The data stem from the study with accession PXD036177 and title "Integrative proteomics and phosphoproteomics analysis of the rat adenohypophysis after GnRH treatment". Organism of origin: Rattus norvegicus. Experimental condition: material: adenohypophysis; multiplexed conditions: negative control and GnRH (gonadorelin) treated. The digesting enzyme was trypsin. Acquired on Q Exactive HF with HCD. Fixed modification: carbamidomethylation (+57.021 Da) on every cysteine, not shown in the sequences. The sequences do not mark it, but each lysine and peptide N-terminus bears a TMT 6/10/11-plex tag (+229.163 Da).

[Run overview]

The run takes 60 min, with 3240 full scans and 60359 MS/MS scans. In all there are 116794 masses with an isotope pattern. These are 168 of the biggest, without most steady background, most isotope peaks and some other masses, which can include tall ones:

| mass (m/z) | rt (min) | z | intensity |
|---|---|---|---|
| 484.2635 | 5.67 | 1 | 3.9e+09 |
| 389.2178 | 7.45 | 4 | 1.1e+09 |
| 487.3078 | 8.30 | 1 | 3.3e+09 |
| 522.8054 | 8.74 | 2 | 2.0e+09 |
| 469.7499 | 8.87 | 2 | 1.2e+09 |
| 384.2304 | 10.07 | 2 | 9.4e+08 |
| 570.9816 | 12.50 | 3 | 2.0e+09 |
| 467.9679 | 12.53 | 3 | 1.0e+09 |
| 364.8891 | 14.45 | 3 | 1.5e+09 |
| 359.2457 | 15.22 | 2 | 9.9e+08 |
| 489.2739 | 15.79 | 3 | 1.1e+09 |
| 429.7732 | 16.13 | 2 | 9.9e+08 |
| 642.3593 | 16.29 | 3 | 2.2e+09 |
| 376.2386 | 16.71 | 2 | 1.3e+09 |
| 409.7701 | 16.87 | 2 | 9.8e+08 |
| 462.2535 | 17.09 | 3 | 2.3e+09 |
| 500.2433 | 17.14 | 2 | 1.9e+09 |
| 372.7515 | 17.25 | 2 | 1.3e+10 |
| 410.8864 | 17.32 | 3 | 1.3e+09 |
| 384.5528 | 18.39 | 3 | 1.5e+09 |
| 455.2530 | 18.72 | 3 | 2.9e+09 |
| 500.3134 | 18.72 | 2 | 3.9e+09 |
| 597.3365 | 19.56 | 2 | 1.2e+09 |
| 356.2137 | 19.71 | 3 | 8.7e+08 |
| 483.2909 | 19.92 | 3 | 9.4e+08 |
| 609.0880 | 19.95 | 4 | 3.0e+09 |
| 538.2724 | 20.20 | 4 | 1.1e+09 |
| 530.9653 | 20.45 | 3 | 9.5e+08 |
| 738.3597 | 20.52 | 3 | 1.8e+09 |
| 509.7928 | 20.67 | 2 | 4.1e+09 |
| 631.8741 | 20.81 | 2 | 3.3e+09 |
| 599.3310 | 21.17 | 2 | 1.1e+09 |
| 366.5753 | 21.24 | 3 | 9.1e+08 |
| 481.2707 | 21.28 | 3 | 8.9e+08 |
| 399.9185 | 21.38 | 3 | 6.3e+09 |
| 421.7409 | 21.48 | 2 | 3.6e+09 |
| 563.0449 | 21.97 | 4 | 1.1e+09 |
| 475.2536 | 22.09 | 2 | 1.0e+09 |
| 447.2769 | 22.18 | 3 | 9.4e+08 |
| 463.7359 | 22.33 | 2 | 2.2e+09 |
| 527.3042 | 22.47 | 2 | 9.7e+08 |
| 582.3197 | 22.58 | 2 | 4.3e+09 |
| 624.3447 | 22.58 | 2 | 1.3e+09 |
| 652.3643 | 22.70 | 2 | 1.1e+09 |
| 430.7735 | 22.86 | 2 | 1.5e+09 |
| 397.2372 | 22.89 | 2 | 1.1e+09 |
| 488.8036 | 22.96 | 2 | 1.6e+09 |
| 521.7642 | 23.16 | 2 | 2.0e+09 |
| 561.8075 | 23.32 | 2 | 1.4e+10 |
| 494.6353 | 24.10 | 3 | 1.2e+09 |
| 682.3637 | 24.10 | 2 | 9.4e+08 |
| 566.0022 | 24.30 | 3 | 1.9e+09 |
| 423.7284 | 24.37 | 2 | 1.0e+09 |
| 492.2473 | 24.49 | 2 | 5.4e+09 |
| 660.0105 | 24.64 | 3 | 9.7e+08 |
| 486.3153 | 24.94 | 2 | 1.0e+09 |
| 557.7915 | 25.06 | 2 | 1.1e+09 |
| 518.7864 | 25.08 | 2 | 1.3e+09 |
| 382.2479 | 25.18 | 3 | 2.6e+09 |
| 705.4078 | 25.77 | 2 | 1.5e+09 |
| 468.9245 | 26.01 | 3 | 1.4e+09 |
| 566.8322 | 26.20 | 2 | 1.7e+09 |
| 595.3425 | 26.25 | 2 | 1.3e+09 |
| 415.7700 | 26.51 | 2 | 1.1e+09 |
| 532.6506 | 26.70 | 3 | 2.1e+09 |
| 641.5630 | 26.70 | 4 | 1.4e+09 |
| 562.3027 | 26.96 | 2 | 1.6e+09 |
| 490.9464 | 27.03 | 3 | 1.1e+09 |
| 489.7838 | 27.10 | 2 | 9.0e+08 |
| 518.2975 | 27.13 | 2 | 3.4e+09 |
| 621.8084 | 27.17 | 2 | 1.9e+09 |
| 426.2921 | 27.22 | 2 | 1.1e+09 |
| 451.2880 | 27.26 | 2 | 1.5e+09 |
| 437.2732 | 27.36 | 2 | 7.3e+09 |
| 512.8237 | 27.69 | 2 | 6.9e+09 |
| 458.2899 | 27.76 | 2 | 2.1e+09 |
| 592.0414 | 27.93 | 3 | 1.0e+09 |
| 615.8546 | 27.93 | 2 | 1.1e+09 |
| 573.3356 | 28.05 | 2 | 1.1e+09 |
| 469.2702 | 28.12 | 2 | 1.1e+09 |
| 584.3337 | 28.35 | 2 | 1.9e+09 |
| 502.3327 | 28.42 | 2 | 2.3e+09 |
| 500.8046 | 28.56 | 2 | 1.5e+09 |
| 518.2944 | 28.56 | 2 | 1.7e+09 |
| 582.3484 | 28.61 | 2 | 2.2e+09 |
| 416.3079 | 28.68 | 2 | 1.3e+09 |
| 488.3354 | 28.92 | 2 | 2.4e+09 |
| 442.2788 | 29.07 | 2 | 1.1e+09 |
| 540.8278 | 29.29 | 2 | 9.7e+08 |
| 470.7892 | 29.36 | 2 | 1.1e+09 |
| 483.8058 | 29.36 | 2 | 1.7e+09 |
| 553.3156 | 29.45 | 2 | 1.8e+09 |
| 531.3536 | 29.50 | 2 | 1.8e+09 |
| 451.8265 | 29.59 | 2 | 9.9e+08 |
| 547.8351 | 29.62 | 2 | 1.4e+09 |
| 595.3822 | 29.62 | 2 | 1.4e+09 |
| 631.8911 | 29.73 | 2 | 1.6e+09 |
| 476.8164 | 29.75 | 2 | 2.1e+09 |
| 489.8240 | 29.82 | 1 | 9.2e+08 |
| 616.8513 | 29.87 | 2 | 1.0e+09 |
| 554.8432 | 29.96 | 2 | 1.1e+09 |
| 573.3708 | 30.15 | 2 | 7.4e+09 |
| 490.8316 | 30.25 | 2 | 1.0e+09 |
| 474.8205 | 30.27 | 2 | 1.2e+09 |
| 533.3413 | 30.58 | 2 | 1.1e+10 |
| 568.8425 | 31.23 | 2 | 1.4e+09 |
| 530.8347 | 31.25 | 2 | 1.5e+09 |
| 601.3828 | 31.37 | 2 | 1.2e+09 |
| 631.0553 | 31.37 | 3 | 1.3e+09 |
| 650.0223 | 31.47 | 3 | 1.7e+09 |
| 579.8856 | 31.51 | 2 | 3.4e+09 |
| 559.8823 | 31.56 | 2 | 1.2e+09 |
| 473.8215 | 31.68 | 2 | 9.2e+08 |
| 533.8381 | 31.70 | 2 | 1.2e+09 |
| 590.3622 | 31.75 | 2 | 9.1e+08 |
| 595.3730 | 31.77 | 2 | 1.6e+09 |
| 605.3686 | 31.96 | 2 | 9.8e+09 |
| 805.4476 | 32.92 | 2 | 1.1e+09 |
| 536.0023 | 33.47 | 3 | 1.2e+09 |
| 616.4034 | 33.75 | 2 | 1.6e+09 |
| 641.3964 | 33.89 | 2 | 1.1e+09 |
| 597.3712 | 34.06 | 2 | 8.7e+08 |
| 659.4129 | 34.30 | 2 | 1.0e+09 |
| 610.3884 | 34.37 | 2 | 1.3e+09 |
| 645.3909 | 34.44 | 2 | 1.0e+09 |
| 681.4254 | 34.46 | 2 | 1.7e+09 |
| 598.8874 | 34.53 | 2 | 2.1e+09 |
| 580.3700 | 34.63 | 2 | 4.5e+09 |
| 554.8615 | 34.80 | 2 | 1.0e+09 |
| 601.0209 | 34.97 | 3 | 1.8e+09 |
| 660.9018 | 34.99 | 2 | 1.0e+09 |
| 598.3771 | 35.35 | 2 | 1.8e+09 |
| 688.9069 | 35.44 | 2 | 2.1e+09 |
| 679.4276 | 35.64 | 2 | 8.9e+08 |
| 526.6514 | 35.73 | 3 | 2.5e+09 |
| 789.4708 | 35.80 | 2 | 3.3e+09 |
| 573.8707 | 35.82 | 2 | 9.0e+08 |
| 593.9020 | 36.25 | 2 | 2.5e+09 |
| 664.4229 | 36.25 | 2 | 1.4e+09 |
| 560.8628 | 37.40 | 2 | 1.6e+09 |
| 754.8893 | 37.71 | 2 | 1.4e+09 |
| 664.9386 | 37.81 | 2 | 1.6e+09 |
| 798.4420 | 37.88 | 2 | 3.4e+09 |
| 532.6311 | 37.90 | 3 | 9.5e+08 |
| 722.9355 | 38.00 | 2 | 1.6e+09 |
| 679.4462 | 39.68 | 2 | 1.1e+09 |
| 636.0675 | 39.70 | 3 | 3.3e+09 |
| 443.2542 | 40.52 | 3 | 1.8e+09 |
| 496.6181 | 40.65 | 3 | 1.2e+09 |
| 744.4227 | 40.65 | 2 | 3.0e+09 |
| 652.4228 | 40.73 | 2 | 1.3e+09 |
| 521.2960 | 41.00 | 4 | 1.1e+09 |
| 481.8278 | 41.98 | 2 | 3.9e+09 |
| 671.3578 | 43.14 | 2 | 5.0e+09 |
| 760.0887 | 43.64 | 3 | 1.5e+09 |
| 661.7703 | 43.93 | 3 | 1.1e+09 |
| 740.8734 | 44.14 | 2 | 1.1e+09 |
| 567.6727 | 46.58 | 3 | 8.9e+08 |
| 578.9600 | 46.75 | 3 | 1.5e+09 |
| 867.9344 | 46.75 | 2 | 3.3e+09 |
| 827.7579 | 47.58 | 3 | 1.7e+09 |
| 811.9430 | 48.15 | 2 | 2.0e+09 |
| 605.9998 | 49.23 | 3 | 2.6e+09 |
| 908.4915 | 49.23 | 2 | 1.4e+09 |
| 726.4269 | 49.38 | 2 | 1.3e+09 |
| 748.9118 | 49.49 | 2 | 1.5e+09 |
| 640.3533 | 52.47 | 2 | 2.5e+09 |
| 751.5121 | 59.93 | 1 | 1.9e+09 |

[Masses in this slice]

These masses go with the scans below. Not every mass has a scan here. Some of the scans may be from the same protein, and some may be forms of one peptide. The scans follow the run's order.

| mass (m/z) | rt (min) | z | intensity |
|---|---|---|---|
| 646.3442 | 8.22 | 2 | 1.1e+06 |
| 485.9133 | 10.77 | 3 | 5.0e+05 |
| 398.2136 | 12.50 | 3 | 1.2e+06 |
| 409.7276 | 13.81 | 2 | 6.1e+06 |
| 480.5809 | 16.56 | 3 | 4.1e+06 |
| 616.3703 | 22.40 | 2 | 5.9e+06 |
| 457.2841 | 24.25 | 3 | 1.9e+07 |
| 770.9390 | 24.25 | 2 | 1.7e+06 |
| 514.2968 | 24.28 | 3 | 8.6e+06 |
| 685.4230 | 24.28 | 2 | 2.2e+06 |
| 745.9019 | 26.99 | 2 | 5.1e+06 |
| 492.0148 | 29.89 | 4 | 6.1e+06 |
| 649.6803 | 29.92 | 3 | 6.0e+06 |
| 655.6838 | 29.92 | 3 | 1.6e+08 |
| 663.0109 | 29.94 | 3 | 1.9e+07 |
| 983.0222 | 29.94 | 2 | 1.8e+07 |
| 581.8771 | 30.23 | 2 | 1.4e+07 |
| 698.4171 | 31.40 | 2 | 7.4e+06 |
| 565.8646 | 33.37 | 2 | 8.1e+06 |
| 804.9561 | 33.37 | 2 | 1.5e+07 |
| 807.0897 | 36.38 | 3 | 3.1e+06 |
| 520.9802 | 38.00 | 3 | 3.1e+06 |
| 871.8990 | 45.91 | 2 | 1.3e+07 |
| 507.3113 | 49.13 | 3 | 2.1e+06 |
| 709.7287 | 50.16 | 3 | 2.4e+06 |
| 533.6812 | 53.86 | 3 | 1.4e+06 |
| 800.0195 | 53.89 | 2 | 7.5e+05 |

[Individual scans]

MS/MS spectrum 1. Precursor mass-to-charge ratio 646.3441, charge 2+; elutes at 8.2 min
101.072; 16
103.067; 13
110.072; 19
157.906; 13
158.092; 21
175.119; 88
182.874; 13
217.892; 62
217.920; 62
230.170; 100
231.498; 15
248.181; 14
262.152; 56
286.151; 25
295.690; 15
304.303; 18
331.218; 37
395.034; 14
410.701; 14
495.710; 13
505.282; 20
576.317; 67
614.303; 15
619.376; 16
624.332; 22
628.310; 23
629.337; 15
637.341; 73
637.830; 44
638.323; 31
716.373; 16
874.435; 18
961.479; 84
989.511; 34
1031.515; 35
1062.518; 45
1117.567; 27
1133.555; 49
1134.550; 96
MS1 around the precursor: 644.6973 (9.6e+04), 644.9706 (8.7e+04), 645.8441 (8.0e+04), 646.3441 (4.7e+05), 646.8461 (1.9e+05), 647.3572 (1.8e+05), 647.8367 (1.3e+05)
Fragment annotation:
175.119 → y1
716.373 → y7
874.435 → y9
961.479 → y10
331.218 → b1
505.282 → b3
576.317 → b4
989.511 → b9
1117.567 → b10
158.092 → y1-NH3
286.151 → y2-NH3
628.310 → y6-NH3
629.337 → b5-H2O
637.341 → precursor-H2O++
637.830 → precursor-NH3++
101.072 → Q immonium
230.170 → whole tag
Interpretation: TSSAAPSSAQR
Match confidence: 80%
Source protein: BRCA1-associated protein (Brap, A6J1D1), if the peptide is right

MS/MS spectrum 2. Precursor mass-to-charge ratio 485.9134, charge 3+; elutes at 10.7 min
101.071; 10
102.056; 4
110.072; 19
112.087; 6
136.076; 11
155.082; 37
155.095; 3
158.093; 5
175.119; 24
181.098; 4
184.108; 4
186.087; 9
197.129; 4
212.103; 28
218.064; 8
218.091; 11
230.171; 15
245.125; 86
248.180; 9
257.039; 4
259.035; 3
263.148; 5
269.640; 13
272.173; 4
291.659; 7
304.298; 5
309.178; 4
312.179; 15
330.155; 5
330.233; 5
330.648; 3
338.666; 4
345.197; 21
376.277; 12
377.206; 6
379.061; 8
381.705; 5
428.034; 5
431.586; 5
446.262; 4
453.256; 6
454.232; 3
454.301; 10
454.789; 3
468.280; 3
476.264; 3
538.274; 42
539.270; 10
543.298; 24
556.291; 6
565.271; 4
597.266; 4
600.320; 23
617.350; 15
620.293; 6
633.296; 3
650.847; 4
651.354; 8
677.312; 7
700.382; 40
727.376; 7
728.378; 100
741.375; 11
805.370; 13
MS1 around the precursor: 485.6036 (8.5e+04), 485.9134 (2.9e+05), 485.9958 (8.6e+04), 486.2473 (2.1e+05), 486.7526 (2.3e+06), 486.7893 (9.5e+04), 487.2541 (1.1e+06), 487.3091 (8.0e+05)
Fragment annotation:
175.119 → y1
312.179 → y2
538.274 → y4
269.640 → y4++
651.354 → y5
377.206 → b1
620.293 → b3
677.312 → b4
805.370 → b5
158.093 → y1-NH3
556.291 → b3-CH4SO
741.375 → b5-CH4SO
101.071 → Q immonium
102.056 → E immonium
110.072 → H immonium
112.087 → R-NH3 immonium
230.171 → whole tag
Interpretation: M[Oxidation]QDGQLPEHR
Match confidence: 99%
Source protein: Periplakin (Ppl, A6K4P2)

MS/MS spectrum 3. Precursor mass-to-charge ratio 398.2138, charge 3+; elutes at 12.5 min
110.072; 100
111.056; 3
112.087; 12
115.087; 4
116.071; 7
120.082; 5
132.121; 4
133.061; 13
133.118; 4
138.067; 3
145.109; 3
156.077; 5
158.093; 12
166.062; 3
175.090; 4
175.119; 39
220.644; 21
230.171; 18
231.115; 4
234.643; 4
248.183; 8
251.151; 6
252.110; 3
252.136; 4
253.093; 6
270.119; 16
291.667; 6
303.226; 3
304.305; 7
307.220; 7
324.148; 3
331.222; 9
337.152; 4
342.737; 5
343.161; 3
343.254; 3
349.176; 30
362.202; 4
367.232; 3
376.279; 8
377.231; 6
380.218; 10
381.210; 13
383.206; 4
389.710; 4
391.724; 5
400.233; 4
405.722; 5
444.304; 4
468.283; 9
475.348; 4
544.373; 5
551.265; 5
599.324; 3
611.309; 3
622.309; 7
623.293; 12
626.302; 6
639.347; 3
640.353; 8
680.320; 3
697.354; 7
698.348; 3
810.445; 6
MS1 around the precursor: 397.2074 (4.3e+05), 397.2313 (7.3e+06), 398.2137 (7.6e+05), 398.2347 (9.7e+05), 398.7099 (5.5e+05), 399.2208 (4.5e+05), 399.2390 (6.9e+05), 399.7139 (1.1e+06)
Fragment annotation:
133.061 → y1
270.119 → y2
383.206 → y3
611.309 → y5
331.222 → b1
468.283 → b2
234.643 → b2++
291.667 → b3++
697.354 → b4
349.176 → b4++
810.445 → b5
405.722 → b5++
252.110 → y2-H2O
253.093 → y2-NH3
680.320 → b4-NH3
303.226 → a1
251.151 → internal-IH
343.161 → internal-NDI
110.072 → H immonium
230.171 → whole tag
Interpretation: THNDIIHN
Match confidence: 99%
Source protein: Ezrin (Ezr, P31977)

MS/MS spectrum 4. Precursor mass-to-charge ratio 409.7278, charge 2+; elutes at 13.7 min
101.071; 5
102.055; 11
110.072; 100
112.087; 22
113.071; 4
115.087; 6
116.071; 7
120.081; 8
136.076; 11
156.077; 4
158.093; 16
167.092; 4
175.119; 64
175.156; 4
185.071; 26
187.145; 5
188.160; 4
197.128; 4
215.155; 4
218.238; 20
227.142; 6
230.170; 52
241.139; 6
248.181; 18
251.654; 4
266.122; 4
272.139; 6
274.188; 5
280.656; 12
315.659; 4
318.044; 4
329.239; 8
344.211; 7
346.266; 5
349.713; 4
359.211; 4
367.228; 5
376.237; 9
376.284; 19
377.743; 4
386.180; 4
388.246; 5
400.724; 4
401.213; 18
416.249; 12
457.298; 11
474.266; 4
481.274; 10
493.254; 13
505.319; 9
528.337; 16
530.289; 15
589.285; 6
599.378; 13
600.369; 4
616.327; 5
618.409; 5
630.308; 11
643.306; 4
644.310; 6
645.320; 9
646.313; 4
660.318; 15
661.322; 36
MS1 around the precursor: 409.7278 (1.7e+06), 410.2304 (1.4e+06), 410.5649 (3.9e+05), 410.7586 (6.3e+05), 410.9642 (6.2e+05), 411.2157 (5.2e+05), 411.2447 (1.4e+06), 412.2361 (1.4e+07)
Fragment annotation: no assignments
Interpretation: no peptide assigned

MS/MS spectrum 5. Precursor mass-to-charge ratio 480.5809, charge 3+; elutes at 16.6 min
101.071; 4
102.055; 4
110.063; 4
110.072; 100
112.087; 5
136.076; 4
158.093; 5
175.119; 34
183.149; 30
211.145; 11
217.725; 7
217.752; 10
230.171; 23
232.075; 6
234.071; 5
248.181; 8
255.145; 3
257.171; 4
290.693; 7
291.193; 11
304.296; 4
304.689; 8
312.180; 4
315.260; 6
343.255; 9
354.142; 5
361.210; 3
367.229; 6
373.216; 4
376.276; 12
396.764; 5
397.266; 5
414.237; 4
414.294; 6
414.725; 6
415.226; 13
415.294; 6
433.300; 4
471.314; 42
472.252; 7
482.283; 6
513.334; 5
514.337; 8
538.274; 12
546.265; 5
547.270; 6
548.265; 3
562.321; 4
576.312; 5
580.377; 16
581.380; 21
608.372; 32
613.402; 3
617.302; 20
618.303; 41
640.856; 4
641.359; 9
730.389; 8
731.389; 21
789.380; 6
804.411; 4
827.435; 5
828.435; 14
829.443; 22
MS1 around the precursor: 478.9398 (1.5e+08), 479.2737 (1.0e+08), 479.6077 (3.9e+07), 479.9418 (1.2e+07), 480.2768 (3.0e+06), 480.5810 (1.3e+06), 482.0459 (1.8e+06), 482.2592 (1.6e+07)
Relative to scan 2, this peptide measures about 16.00 Da lighter. The peaks in common include scan 2's y1, y2 and y4. Moved by the same mass: scan 2's b1 to 361.210, b5 to 789.380.
Fragment annotation:
175.119 → y1
312.180 → y2
538.274 → y4
361.210 → b1
789.380 → b5
158.093 → y1-NH3
472.252 → b2-NH3
576.312 → a3
101.071 → Q immonium
102.055 → E immonium
110.072 → H immonium
112.087 → R-NH3 immonium
230.171 → whole tag
Interpretation: MQDGQLPEHR
Match confidence: 98%
Source protein: Periplakin (Ppl, A6K4P2)

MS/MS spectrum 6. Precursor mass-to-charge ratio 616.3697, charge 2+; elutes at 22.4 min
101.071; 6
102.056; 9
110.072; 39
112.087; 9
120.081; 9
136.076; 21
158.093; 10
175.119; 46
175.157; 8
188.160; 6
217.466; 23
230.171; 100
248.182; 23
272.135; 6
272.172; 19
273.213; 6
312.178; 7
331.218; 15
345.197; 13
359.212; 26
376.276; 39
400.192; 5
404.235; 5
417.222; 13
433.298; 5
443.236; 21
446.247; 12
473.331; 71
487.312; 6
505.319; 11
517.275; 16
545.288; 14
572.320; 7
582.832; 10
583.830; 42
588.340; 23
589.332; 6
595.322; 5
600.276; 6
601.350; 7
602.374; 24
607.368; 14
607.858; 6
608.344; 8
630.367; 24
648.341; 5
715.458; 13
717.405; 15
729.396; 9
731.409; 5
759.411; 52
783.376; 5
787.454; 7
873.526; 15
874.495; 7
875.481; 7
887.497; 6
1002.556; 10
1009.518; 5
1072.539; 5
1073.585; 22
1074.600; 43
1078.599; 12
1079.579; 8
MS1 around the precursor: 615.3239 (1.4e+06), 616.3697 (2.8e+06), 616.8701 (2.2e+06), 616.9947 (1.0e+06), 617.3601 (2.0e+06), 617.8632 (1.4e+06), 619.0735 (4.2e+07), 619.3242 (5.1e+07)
Fragment annotation:
376.276 → y1
473.331 → y2
602.374 → y3
715.458 → y4
873.526 → y6
359.212 → b1
446.247 → b2
630.367 → b4
759.411 → b5
331.218 → a1
607.368 → precursor-H2O++
607.858 → precursor-NH3++
102.056 → E immonium
230.171 → whole tag
Interpretation: ESAIEPK
Match confidence: 99%
Source protein: Replication factor C subunit 1 (Rfc1, A6JDF1)

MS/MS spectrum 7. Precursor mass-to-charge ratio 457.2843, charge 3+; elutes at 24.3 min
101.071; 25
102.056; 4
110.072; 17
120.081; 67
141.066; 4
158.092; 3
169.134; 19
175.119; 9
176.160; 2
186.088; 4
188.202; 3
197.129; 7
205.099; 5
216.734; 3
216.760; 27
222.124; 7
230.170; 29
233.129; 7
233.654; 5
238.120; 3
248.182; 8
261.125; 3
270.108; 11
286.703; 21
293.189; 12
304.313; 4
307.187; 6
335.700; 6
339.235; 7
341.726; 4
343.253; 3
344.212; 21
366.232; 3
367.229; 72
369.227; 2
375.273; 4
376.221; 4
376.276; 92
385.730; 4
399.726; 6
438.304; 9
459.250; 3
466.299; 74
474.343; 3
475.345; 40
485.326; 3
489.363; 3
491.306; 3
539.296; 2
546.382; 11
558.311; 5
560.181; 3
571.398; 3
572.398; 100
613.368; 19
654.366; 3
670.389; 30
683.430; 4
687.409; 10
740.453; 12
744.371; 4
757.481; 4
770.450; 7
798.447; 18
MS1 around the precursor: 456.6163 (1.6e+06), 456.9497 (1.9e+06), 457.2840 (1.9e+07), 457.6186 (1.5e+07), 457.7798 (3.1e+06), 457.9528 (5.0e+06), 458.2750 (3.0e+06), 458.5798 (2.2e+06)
Fragment annotation:
376.276 → y1
475.345 → y2
572.398 → y3
286.703 → y3++
757.481 → y5
367.229 → b1
466.299 → b2
233.654 → b2++
613.368 → b3
307.187 → b3++
670.389 → b4
335.700 → b4++
798.447 → b5
399.726 → b5++
683.430 → y4-NH3
740.453 → y5-NH3
339.235 → a1
438.304 → a2
770.450 → a5
158.092 → internal-GQ-CO
169.134 → internal-PV-CO
186.088 → internal-GQ
197.129 → internal-PV
205.099 → internal-FG
101.071 → Q immonium
110.072 → H immonium
120.081 → F immonium
230.170 → whole tag
Interpretation: HVFGQPVK
Match confidence: 99%
Source protein: Coronin (Coro1b, G3V940)

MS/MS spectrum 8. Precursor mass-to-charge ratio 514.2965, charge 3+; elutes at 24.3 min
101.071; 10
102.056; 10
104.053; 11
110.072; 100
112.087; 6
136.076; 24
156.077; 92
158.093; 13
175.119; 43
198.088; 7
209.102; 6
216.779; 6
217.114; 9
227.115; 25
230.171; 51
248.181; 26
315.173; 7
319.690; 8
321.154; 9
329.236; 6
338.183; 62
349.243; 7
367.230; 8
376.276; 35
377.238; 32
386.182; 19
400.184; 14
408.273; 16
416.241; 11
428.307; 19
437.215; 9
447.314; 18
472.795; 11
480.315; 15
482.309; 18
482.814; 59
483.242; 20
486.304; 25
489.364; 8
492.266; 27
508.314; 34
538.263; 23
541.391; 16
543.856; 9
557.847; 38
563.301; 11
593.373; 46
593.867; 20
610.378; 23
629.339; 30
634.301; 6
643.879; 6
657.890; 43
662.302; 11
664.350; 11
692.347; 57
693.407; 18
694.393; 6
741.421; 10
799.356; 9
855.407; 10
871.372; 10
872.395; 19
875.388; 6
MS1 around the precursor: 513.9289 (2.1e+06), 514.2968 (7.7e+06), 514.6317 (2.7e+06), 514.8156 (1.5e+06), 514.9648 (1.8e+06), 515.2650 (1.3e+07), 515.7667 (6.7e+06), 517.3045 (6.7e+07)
Fragment annotation:
175.119 → y1
629.339 → y5
315.173 → y5++
329.236 → b1
428.307 → b2
541.391 → b3
158.093 → y1-NH3
101.071 → Q immonium
112.087 → R-NH3 immonium
230.171 → whole tag
Interpretation: VVLQQDPQQTR
Match confidence: 90%
Source protein: Periplakin (Ppl, A6K4P2)

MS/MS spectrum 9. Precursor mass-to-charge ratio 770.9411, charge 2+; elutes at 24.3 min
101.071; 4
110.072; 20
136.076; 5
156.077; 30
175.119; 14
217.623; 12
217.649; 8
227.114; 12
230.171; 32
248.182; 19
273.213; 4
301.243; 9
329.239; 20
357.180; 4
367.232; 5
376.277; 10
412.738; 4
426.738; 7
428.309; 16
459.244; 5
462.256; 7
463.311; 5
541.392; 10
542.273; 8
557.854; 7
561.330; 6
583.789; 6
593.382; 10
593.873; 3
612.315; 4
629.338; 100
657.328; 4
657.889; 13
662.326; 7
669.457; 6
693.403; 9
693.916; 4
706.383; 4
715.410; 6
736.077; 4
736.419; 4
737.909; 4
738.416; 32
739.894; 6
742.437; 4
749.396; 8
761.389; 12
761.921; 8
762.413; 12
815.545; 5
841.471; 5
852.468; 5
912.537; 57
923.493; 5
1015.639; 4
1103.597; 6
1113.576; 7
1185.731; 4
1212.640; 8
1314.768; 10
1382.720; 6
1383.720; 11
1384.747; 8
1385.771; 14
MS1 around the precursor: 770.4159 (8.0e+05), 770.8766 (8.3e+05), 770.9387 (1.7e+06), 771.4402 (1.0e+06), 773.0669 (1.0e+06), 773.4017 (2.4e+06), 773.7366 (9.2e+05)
Same neutral mass as scan 8, in a different charge state and at about the same time. The peaks in common include scan 8's b1, b2, b3, y1 and y5.
Fragment annotation:
175.119 → y1
629.338 → y5
1113.576 → y9
1212.640 → y10
329.239 → b1
428.309 → b2
541.392 → b3
669.457 → b4
912.537 → b6
612.315 → y5-NH3
301.243 → a1
101.071 → Q immonium
230.171 → whole tag
Interpretation: VVLQQDPQQTR
Match confidence: 98%
Source protein: Periplakin (Ppl, A6K4P2)

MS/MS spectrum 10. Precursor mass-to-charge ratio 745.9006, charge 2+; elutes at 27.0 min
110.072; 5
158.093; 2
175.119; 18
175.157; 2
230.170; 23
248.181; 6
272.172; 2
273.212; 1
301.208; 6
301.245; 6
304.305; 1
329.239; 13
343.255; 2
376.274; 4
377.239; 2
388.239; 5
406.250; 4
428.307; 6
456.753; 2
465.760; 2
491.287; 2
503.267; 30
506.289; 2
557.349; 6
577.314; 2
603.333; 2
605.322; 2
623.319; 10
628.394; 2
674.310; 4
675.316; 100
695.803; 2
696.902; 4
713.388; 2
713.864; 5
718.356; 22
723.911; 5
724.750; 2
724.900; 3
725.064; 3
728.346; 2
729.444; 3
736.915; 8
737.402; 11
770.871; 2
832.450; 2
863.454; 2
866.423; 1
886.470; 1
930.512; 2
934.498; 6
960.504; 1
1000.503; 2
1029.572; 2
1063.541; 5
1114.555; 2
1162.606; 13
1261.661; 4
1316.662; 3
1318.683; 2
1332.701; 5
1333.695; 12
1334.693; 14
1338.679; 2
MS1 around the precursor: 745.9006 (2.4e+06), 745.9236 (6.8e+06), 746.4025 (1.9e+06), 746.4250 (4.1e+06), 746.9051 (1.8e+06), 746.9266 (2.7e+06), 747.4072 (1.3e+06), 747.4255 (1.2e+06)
Fragment annotation:
175.119 → y1
886.470 → y7
1000.503 → y8
1114.555 → y9
377.239 → b1
491.287 → b2
605.322 → b3
832.450 → b5
960.504 → b6
1316.662 → b9
158.093 → y1-NH3
230.170 → whole tag
Interpretation: FNNLNQQVER
Match confidence: 90%
Source protein: Periplakin (Ppl, A6K4P2)
Further peaks fit a co-eluting peptide: VVEATNSVTSVR, 2+, precursor 745.92. Ions: b2 428.307, b3 557.349, y8 863.454, b8 1029.572, y11 1162.606

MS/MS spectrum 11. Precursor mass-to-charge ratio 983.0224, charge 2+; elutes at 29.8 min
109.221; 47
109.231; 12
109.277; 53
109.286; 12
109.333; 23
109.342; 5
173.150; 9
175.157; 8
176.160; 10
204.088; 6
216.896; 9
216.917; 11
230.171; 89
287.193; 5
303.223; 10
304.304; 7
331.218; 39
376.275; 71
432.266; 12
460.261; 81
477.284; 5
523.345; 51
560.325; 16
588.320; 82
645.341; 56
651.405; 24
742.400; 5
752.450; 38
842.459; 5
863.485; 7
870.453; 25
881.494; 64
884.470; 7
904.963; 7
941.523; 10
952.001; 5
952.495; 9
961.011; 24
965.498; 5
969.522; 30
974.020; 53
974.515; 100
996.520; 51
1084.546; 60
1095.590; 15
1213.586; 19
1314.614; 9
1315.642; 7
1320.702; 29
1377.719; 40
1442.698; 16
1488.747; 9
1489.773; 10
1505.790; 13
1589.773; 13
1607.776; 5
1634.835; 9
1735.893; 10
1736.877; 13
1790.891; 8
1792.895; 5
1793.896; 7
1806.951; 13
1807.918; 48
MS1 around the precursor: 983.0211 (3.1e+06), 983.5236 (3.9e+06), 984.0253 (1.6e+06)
Fragment annotation:
376.275 → y1
523.345 → y2
651.405 → y3
752.450 → y4
881.494 → y5
996.520 → y6
1095.590 → y7
1320.702 → y9
1377.719 → y10
1505.790 → y11
1634.835 → y12
331.218 → b1
460.261 → b2
588.320 → b3
645.341 → b4
742.400 → b5
870.453 → b6
969.522 → b7
1084.546 → b8
1213.586 → b9
1442.698 → b11
1589.773 → b12
863.485 → y5-H2O
1488.747 → y11-NH3
952.495 → b7-NH3
303.223 → a1
432.266 → a2
560.325 → a3
842.459 → a6
941.523 → a7
974.020 → precursor-H2O++
974.515 → precursor-NH3++
230.171 → whole tag
Interpretation: TEQGPQVDETQFK
Match confidence: 99%
Source protein: Aldehyde dehydrogenase, mitochondrial (Aldh2, P11884)

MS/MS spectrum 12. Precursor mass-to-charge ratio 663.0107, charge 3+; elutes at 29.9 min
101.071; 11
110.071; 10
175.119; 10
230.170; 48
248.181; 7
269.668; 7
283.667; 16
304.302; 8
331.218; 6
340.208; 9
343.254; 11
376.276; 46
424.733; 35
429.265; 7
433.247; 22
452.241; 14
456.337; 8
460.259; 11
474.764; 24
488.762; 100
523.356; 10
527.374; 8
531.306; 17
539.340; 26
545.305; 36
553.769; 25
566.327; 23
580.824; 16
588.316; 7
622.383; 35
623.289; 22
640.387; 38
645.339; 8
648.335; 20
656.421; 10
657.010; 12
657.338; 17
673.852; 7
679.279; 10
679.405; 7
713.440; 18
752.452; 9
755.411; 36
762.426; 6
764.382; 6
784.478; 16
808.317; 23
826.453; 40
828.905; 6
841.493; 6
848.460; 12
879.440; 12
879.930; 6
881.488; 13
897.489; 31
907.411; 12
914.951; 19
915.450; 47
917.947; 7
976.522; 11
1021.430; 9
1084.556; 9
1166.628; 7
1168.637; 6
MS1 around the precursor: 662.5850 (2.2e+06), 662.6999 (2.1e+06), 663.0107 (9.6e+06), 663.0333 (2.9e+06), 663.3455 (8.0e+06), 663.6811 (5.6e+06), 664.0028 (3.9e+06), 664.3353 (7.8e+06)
Fragment annotation:
376.276 → y1
752.452 → y4
881.488 → y5
764.382 → y11++
828.905 → y12++
331.218 → b1
460.259 → b2
588.316 → b3
645.339 → b4
657.010 → precursor-H2O+++
657.338 → precursor-NH3+++
101.071 → Q immonium
230.170 → whole tag
Interpretation: TEQGPQVDETQFK with a sodium ion in place of a proton (+21.982 Da) (unlocalised)
Match confidence: 40%
Source protein: Aldehyde dehydrogenase, mitochondrial (Aldh2, P11884), if the peptide is right

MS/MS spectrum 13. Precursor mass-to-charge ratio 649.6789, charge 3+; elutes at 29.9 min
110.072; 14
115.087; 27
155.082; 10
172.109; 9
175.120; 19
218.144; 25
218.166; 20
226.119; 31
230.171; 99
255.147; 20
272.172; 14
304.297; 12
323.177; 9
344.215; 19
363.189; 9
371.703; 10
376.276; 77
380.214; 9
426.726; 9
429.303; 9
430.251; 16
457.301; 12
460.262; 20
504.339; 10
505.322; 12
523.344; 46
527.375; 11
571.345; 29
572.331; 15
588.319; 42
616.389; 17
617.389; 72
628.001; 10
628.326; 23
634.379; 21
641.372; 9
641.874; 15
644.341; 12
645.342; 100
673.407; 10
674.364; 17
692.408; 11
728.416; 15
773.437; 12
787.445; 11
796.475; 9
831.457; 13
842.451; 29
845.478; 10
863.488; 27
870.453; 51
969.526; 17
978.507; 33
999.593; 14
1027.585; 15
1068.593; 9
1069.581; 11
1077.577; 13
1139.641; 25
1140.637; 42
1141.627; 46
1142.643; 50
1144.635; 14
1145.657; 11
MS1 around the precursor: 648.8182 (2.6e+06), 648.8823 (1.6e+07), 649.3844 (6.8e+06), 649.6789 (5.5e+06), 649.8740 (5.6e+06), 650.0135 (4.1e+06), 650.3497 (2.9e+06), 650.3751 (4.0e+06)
Against scan 11, the neutral mass is about 18.02 Da lighter. The peaks in common include scan 11's b2, b3, b4, b6, b7, y1 and y2. Shifted by that mass: that scan's y5 to 863.488, y6 to 978.507, y7 to 1077.577.
Fragment annotation:
376.276 → y1
523.344 → y2
863.488 → y5
978.507 → y6
1077.577 → y7
460.262 → b2
588.319 → b3
645.342 → b4
870.453 → b6
969.526 → b7
634.379 → y3-NH3
845.478 → y5-H2O
230.171 → whole tag
Interpretation: TEQGPQVDET[Dehydrated]QFK
Match confidence: 60%
Runners-up: TEQGPQVDE[Dehydrated]TQFK (prob. 25%)
Source protein: Aldehyde dehydrogenase, mitochondrial (Aldh2, P11884)

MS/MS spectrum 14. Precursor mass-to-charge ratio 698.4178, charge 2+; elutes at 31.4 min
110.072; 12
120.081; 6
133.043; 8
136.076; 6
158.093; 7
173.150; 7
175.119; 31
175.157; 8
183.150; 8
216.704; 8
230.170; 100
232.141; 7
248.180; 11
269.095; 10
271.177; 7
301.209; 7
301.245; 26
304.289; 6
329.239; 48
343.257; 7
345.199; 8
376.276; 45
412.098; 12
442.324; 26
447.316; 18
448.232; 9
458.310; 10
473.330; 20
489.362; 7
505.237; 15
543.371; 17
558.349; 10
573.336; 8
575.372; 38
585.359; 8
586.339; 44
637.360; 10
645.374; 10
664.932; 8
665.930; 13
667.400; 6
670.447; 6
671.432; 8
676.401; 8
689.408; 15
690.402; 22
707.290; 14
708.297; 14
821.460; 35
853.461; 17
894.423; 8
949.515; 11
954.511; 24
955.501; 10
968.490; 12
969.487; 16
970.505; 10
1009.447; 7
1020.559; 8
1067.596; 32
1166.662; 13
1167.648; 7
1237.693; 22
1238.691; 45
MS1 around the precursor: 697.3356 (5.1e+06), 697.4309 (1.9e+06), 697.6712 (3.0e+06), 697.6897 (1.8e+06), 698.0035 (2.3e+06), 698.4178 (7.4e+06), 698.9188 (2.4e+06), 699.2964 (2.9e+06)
Fragment annotation:
376.276 → y1
447.316 → y2
575.372 → y3
690.402 → y4
853.461 → y5
954.511 → y6
1067.596 → y7
329.239 → b1
442.324 → b2
543.371 → b3
821.460 → b5
949.515 → b6
1020.559 → b7
558.349 → y3-NH3
301.245 → a1
689.408 → precursor-H2O++
136.076 → Y immonium
230.170 → whole tag
Interpretation: VLTYDQAK
Match confidence: 99%
Source protein: Replication factor C subunit 1 (Rfc1, A6JDF1)

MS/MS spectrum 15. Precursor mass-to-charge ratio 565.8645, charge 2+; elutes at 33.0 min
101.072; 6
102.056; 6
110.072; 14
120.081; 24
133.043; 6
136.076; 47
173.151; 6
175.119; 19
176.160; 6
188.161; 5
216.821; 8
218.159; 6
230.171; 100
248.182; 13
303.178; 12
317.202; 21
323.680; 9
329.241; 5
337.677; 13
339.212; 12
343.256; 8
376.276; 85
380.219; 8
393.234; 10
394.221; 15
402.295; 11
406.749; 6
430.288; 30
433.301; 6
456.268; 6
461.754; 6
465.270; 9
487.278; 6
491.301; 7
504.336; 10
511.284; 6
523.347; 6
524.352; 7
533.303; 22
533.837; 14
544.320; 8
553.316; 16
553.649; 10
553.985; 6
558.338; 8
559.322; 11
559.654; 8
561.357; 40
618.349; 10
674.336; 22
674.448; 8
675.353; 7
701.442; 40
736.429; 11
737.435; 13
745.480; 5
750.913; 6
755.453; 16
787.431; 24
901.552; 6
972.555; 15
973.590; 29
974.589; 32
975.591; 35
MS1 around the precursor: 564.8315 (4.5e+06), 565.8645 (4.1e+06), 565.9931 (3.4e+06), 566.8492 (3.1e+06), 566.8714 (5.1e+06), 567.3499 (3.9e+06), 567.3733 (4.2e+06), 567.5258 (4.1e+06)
Fragment annotation:
175.119 → y1
317.202 → b1
430.288 → b2
701.442 → b5
402.295 → a2
230.171 → whole tag
Interpretation: SLGLTVRR
Match confidence: 25%
Runners-up: VIQGAGK (prob. 15%)
Source protein: Voltage-gated potassium channel regulatory subunit KCNG2 (Kcng2, Q9QYU3), if the peptide is right

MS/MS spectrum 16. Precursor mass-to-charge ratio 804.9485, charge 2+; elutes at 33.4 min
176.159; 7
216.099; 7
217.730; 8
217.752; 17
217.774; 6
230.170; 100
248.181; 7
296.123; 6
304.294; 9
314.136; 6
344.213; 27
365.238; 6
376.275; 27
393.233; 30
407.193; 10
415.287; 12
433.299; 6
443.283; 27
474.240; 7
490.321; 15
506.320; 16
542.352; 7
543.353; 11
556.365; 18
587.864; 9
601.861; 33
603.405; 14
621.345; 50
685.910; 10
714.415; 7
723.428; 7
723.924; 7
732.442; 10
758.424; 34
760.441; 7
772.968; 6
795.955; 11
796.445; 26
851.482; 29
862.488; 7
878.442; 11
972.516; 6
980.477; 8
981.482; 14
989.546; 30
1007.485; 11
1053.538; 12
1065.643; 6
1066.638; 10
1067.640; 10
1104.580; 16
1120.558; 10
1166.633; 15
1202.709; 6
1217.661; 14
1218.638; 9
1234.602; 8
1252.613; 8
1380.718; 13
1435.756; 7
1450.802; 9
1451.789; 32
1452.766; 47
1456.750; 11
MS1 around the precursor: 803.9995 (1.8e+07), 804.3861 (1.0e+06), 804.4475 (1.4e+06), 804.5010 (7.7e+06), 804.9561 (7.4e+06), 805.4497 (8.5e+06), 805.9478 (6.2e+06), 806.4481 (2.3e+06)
Fragment annotation:
407.193 → y4
851.482 → y6
1053.538 → y8
1166.633 → y9
344.213 → b1
443.283 → b2
556.365 → b3
758.424 → b5
1202.709 → b7
601.861 → b7++
685.910 → b9++
714.415 → b10++
415.287 → a2
795.955 → precursor-H2O++
796.445 → precursor-NH3++
542.352 → internal-SKP
230.170 → whole tag
Interpretation: NVLSDSKPAGY
Match confidence: 90%
Source protein: Coronin (Coro1b, G3V940)

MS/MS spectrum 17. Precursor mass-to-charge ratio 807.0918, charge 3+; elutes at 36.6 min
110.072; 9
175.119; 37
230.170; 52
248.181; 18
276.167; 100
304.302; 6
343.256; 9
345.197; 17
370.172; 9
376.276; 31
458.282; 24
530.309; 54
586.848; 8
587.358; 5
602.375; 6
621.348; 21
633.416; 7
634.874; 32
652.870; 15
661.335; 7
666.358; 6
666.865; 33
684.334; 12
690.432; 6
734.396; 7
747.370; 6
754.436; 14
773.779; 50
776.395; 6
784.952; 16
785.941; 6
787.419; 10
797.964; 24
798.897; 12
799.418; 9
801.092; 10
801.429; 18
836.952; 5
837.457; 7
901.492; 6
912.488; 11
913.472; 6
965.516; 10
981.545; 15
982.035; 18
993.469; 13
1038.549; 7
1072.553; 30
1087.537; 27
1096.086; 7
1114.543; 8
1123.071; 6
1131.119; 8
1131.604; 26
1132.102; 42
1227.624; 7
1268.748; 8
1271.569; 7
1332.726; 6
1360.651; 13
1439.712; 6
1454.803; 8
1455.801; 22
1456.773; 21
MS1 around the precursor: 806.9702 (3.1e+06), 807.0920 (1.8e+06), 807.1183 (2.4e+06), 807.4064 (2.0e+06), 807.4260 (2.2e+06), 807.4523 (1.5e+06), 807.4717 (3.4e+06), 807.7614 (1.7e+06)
Fragment annotation:
175.119 → y1
276.167 → y2
747.370 → y6
1087.537 → y10
1360.651 → y12
345.197 → b1
458.282 → b2
530.309 → b5++
586.848 → b6++
1332.726 → b7
666.865 → b7++
787.419 → b10++
836.952 → b11++
1072.553 → b15++
1123.071 → b16++
801.092 → precursor-H2O+++
230.170 → whole tag
801.429 → precursor-H2O+++ M+1
837.457 → b11++ M+1
Interpretation: DLKEDLCPGSVQEVDTR
Match confidence: 99%
Source protein: Round spermatid basic protein 1-like (Rsbn1l, A0A8I6AD71)

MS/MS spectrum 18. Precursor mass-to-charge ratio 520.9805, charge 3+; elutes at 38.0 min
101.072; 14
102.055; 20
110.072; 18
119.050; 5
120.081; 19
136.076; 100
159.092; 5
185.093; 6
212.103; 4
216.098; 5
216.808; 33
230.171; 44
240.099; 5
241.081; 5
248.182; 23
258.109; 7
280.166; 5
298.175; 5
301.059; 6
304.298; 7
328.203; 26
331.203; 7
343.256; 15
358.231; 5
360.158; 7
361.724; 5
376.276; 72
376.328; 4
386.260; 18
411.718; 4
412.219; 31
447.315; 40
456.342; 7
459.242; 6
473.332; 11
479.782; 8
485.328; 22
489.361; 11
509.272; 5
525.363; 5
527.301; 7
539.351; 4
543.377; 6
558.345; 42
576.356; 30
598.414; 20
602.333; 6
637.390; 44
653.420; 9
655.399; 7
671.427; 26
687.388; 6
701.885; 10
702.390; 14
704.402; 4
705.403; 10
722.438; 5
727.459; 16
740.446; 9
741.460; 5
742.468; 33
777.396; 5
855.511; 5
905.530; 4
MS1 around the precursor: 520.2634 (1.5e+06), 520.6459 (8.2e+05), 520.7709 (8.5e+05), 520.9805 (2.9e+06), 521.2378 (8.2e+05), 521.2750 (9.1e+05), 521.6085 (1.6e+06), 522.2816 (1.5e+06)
Fragment annotation:
376.276 → y1
447.315 → y2
576.356 → y3
705.403 → y4
343.256 → b1
485.328 → b3
598.414 → b4
727.459 → b5
855.511 → b6
558.345 → y3-H2O
280.166 → y3-NH3++
687.388 → y4-H2O
101.072 → Q immonium
102.055 → E immonium
230.171 → whole tag
Interpretation: LAALEQEEAK with an M+1 precursor
Match confidence: 90%
Source protein: Periplakin (Ppl, A6K4P2)

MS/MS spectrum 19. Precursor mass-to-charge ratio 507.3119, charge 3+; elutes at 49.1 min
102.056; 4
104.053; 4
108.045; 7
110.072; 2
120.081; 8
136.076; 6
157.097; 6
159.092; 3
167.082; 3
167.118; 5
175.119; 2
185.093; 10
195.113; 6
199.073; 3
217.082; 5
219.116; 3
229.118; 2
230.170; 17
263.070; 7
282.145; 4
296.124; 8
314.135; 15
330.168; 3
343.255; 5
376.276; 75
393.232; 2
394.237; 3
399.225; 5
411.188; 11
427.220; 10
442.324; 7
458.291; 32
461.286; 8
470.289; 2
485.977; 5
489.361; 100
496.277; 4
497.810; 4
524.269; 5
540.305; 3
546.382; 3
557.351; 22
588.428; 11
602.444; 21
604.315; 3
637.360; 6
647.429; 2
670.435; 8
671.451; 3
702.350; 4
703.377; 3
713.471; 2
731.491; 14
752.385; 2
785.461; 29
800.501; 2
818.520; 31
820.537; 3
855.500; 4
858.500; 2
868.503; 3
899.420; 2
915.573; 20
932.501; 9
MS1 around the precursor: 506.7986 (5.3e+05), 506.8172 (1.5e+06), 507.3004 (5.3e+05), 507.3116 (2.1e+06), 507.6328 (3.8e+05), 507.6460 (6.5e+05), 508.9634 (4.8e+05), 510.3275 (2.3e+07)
Fragment annotation:
376.276 → y1
489.361 → y2
588.428 → y3
343.255 → b1
442.324 → b2
557.351 → b3
670.435 → b4
785.461 → b5
932.501 → b6
868.503 → b6-CH4SO
485.977 → precursor-CH4SO+++
229.118 → internal-DL
263.070 → internal-DM[Oxidation]
104.053 → M immonium
230.170 → whole tag
Interpretation: LVDLDM[Oxidation]VLK
Match confidence: 99%
Source protein: Aldehyde dehydrogenase, mitochondrial (Aldh2, P11884)

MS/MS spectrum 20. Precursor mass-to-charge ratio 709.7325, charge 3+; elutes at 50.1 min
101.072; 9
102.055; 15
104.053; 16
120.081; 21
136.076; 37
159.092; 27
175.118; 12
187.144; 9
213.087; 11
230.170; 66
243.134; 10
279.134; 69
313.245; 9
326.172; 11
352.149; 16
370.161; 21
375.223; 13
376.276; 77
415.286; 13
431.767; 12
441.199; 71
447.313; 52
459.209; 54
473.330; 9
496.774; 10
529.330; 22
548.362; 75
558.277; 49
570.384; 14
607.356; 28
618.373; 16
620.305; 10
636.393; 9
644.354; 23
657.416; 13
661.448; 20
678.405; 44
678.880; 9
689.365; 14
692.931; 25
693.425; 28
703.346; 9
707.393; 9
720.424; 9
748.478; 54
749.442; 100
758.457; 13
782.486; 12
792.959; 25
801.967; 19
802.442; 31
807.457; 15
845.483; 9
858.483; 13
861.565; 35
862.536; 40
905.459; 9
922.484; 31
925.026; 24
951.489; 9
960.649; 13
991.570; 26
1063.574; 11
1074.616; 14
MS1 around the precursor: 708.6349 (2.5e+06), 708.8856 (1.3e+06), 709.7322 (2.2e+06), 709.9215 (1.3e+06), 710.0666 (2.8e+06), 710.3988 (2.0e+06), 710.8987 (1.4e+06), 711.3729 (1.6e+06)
Fragment annotation:
279.134 → y2
636.393 → y3
807.457 → y5
922.484 → y6
678.405 → b4
749.442 → b5
862.536 → b6
991.570 → b7
925.026 → b13++
905.459 → y6-NH3
1074.616 → b8-H2O
459.209 → internal-ETLD
529.330 → internal-NGK
644.354 → internal-DNGK
102.055 → E immonium
136.076 → Y immonium
230.170 → whole tag
Interpretation: TYLAALETLDNGKPY
Match confidence: 99%
Source protein: Aldehyde dehydrogenase, mitochondrial (Aldh2, P11884)

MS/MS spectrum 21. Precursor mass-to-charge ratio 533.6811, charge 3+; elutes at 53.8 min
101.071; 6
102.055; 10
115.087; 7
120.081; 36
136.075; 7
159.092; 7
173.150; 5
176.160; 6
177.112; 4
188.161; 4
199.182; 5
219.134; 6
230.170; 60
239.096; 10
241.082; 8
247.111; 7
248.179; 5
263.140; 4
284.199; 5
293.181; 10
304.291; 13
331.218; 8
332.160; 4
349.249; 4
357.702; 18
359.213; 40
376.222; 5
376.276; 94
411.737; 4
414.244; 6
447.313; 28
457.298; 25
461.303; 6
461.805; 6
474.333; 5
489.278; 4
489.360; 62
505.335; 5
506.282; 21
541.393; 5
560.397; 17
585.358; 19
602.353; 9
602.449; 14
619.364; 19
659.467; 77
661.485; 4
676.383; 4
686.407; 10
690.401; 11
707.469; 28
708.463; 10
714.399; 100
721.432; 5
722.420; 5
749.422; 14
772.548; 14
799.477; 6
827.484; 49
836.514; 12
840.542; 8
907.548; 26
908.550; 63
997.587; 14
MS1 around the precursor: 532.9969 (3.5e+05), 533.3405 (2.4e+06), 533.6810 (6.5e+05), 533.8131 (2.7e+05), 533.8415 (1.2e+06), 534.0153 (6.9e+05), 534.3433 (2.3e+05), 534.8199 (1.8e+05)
Fragment annotation:
376.276 → y1
489.360 → y2
602.449 → y3
659.467 → y4
772.548 → y5
457.298 → b3
585.358 → b4
714.399 → b5
827.484 → b6
997.587 → b8
686.407 → a5
284.199 → internal-LIG
101.071 → Q immonium
102.055 → E immonium
230.170 → whole tag
Interpretation: GGIQELIGLIK
Match confidence: 99%
Source protein: Replication factor C subunit 1 (Rfc1, A6JDF1)

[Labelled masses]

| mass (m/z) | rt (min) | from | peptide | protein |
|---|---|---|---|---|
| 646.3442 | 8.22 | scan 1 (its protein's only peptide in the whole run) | TSSAAPSSAQR (uncertain) | Brap, if the peptide is right (rests on one peptide) |
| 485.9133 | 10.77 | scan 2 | M[Oxidation]QDGQLPEHR | Ppl |
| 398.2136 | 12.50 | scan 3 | THNDIIHN | Ezr |
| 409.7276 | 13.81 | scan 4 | no label | - |
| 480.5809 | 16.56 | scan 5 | MQDGQLPEHR | Ppl |
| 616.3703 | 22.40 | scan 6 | ESAIEPK | Rfc1 |
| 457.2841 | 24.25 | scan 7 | HVFGQPVK | Coro1b |
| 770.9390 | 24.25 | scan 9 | VVLQQDPQQTR | Ppl |
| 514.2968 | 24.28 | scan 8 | VVLQQDPQQTR | Ppl |
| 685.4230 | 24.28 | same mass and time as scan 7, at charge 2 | HVFGQPVK | Coro1b |
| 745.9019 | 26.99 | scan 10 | FNNLNQQVER | Ppl |
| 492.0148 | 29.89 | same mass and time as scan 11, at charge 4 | TEQGPQVDETQFK | Aldh2 |
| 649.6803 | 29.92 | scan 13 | TEQGPQVDET[Dehydrated]QFK (site uncertain) | Aldh2 |
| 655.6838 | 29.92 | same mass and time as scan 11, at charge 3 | TEQGPQVDETQFK | Aldh2 |
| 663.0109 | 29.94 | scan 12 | TEQGPQVDETQFK with a sodium ion in place of a proton (+21.982 Da) (unlocalised) (only a guess) | Aldh2, if the peptide is right |
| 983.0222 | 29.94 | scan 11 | TEQGPQVDETQFK | Aldh2 |
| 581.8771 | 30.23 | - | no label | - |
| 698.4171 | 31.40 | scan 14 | VLTYDQAK | Rfc1 |
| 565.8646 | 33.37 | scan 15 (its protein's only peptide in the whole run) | SLGLTVRR (only a guess) | Kcng2, if the peptide is right (rests on one peptide) |
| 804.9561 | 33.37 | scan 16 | NVLSDSKPAGY | Coro1b |
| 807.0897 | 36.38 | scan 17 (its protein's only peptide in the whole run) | DLKEDLCPGSVQEVDTR | Rsbn1l (rests on one peptide) |
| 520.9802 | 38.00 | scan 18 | LAALEQEEAK with an M+1 precursor | Ppl |
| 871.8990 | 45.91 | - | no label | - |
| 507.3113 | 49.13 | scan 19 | LVDLDM[Oxidation]VLK | Aldh2 |
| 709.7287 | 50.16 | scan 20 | TYLAALETLDNGKPY | Aldh2 |
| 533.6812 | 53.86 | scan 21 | GGIQELIGLIK | Rfc1 |
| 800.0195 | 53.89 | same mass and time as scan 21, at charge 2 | GGIQELIGLIK | Rfc1 |

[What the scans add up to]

- Scans 2, 5, 8, 9, 10 and 18: 4 peptides of Periplakin (Ppl, A6K4P2). These scans cover residues 59-68, 709-718, 1425-1434 and 1445-1455 of its 1754 residues.
- Scans 6, 14 and 21: 3 peptides of Replication factor C subunit 1 (Rfc1, A6JDF1). These scans cover residues 338-344, 715-725 and 810-817 of its 1131 residues.
- Scans 7 and 16: 2 peptides of Coronin (Coro1b, G3V940). These scans cover residues 21-28 and 417-427 of its 491 residues.
- Scans 11, 13, 19 and 20: 3 peptides of Aldehyde dehydrogenase, mitochondrial (Aldh2, P11884). These scans cover residues 119-133, 138-146 and 358-370 of its 519 residues. Scan 12 may belong here too.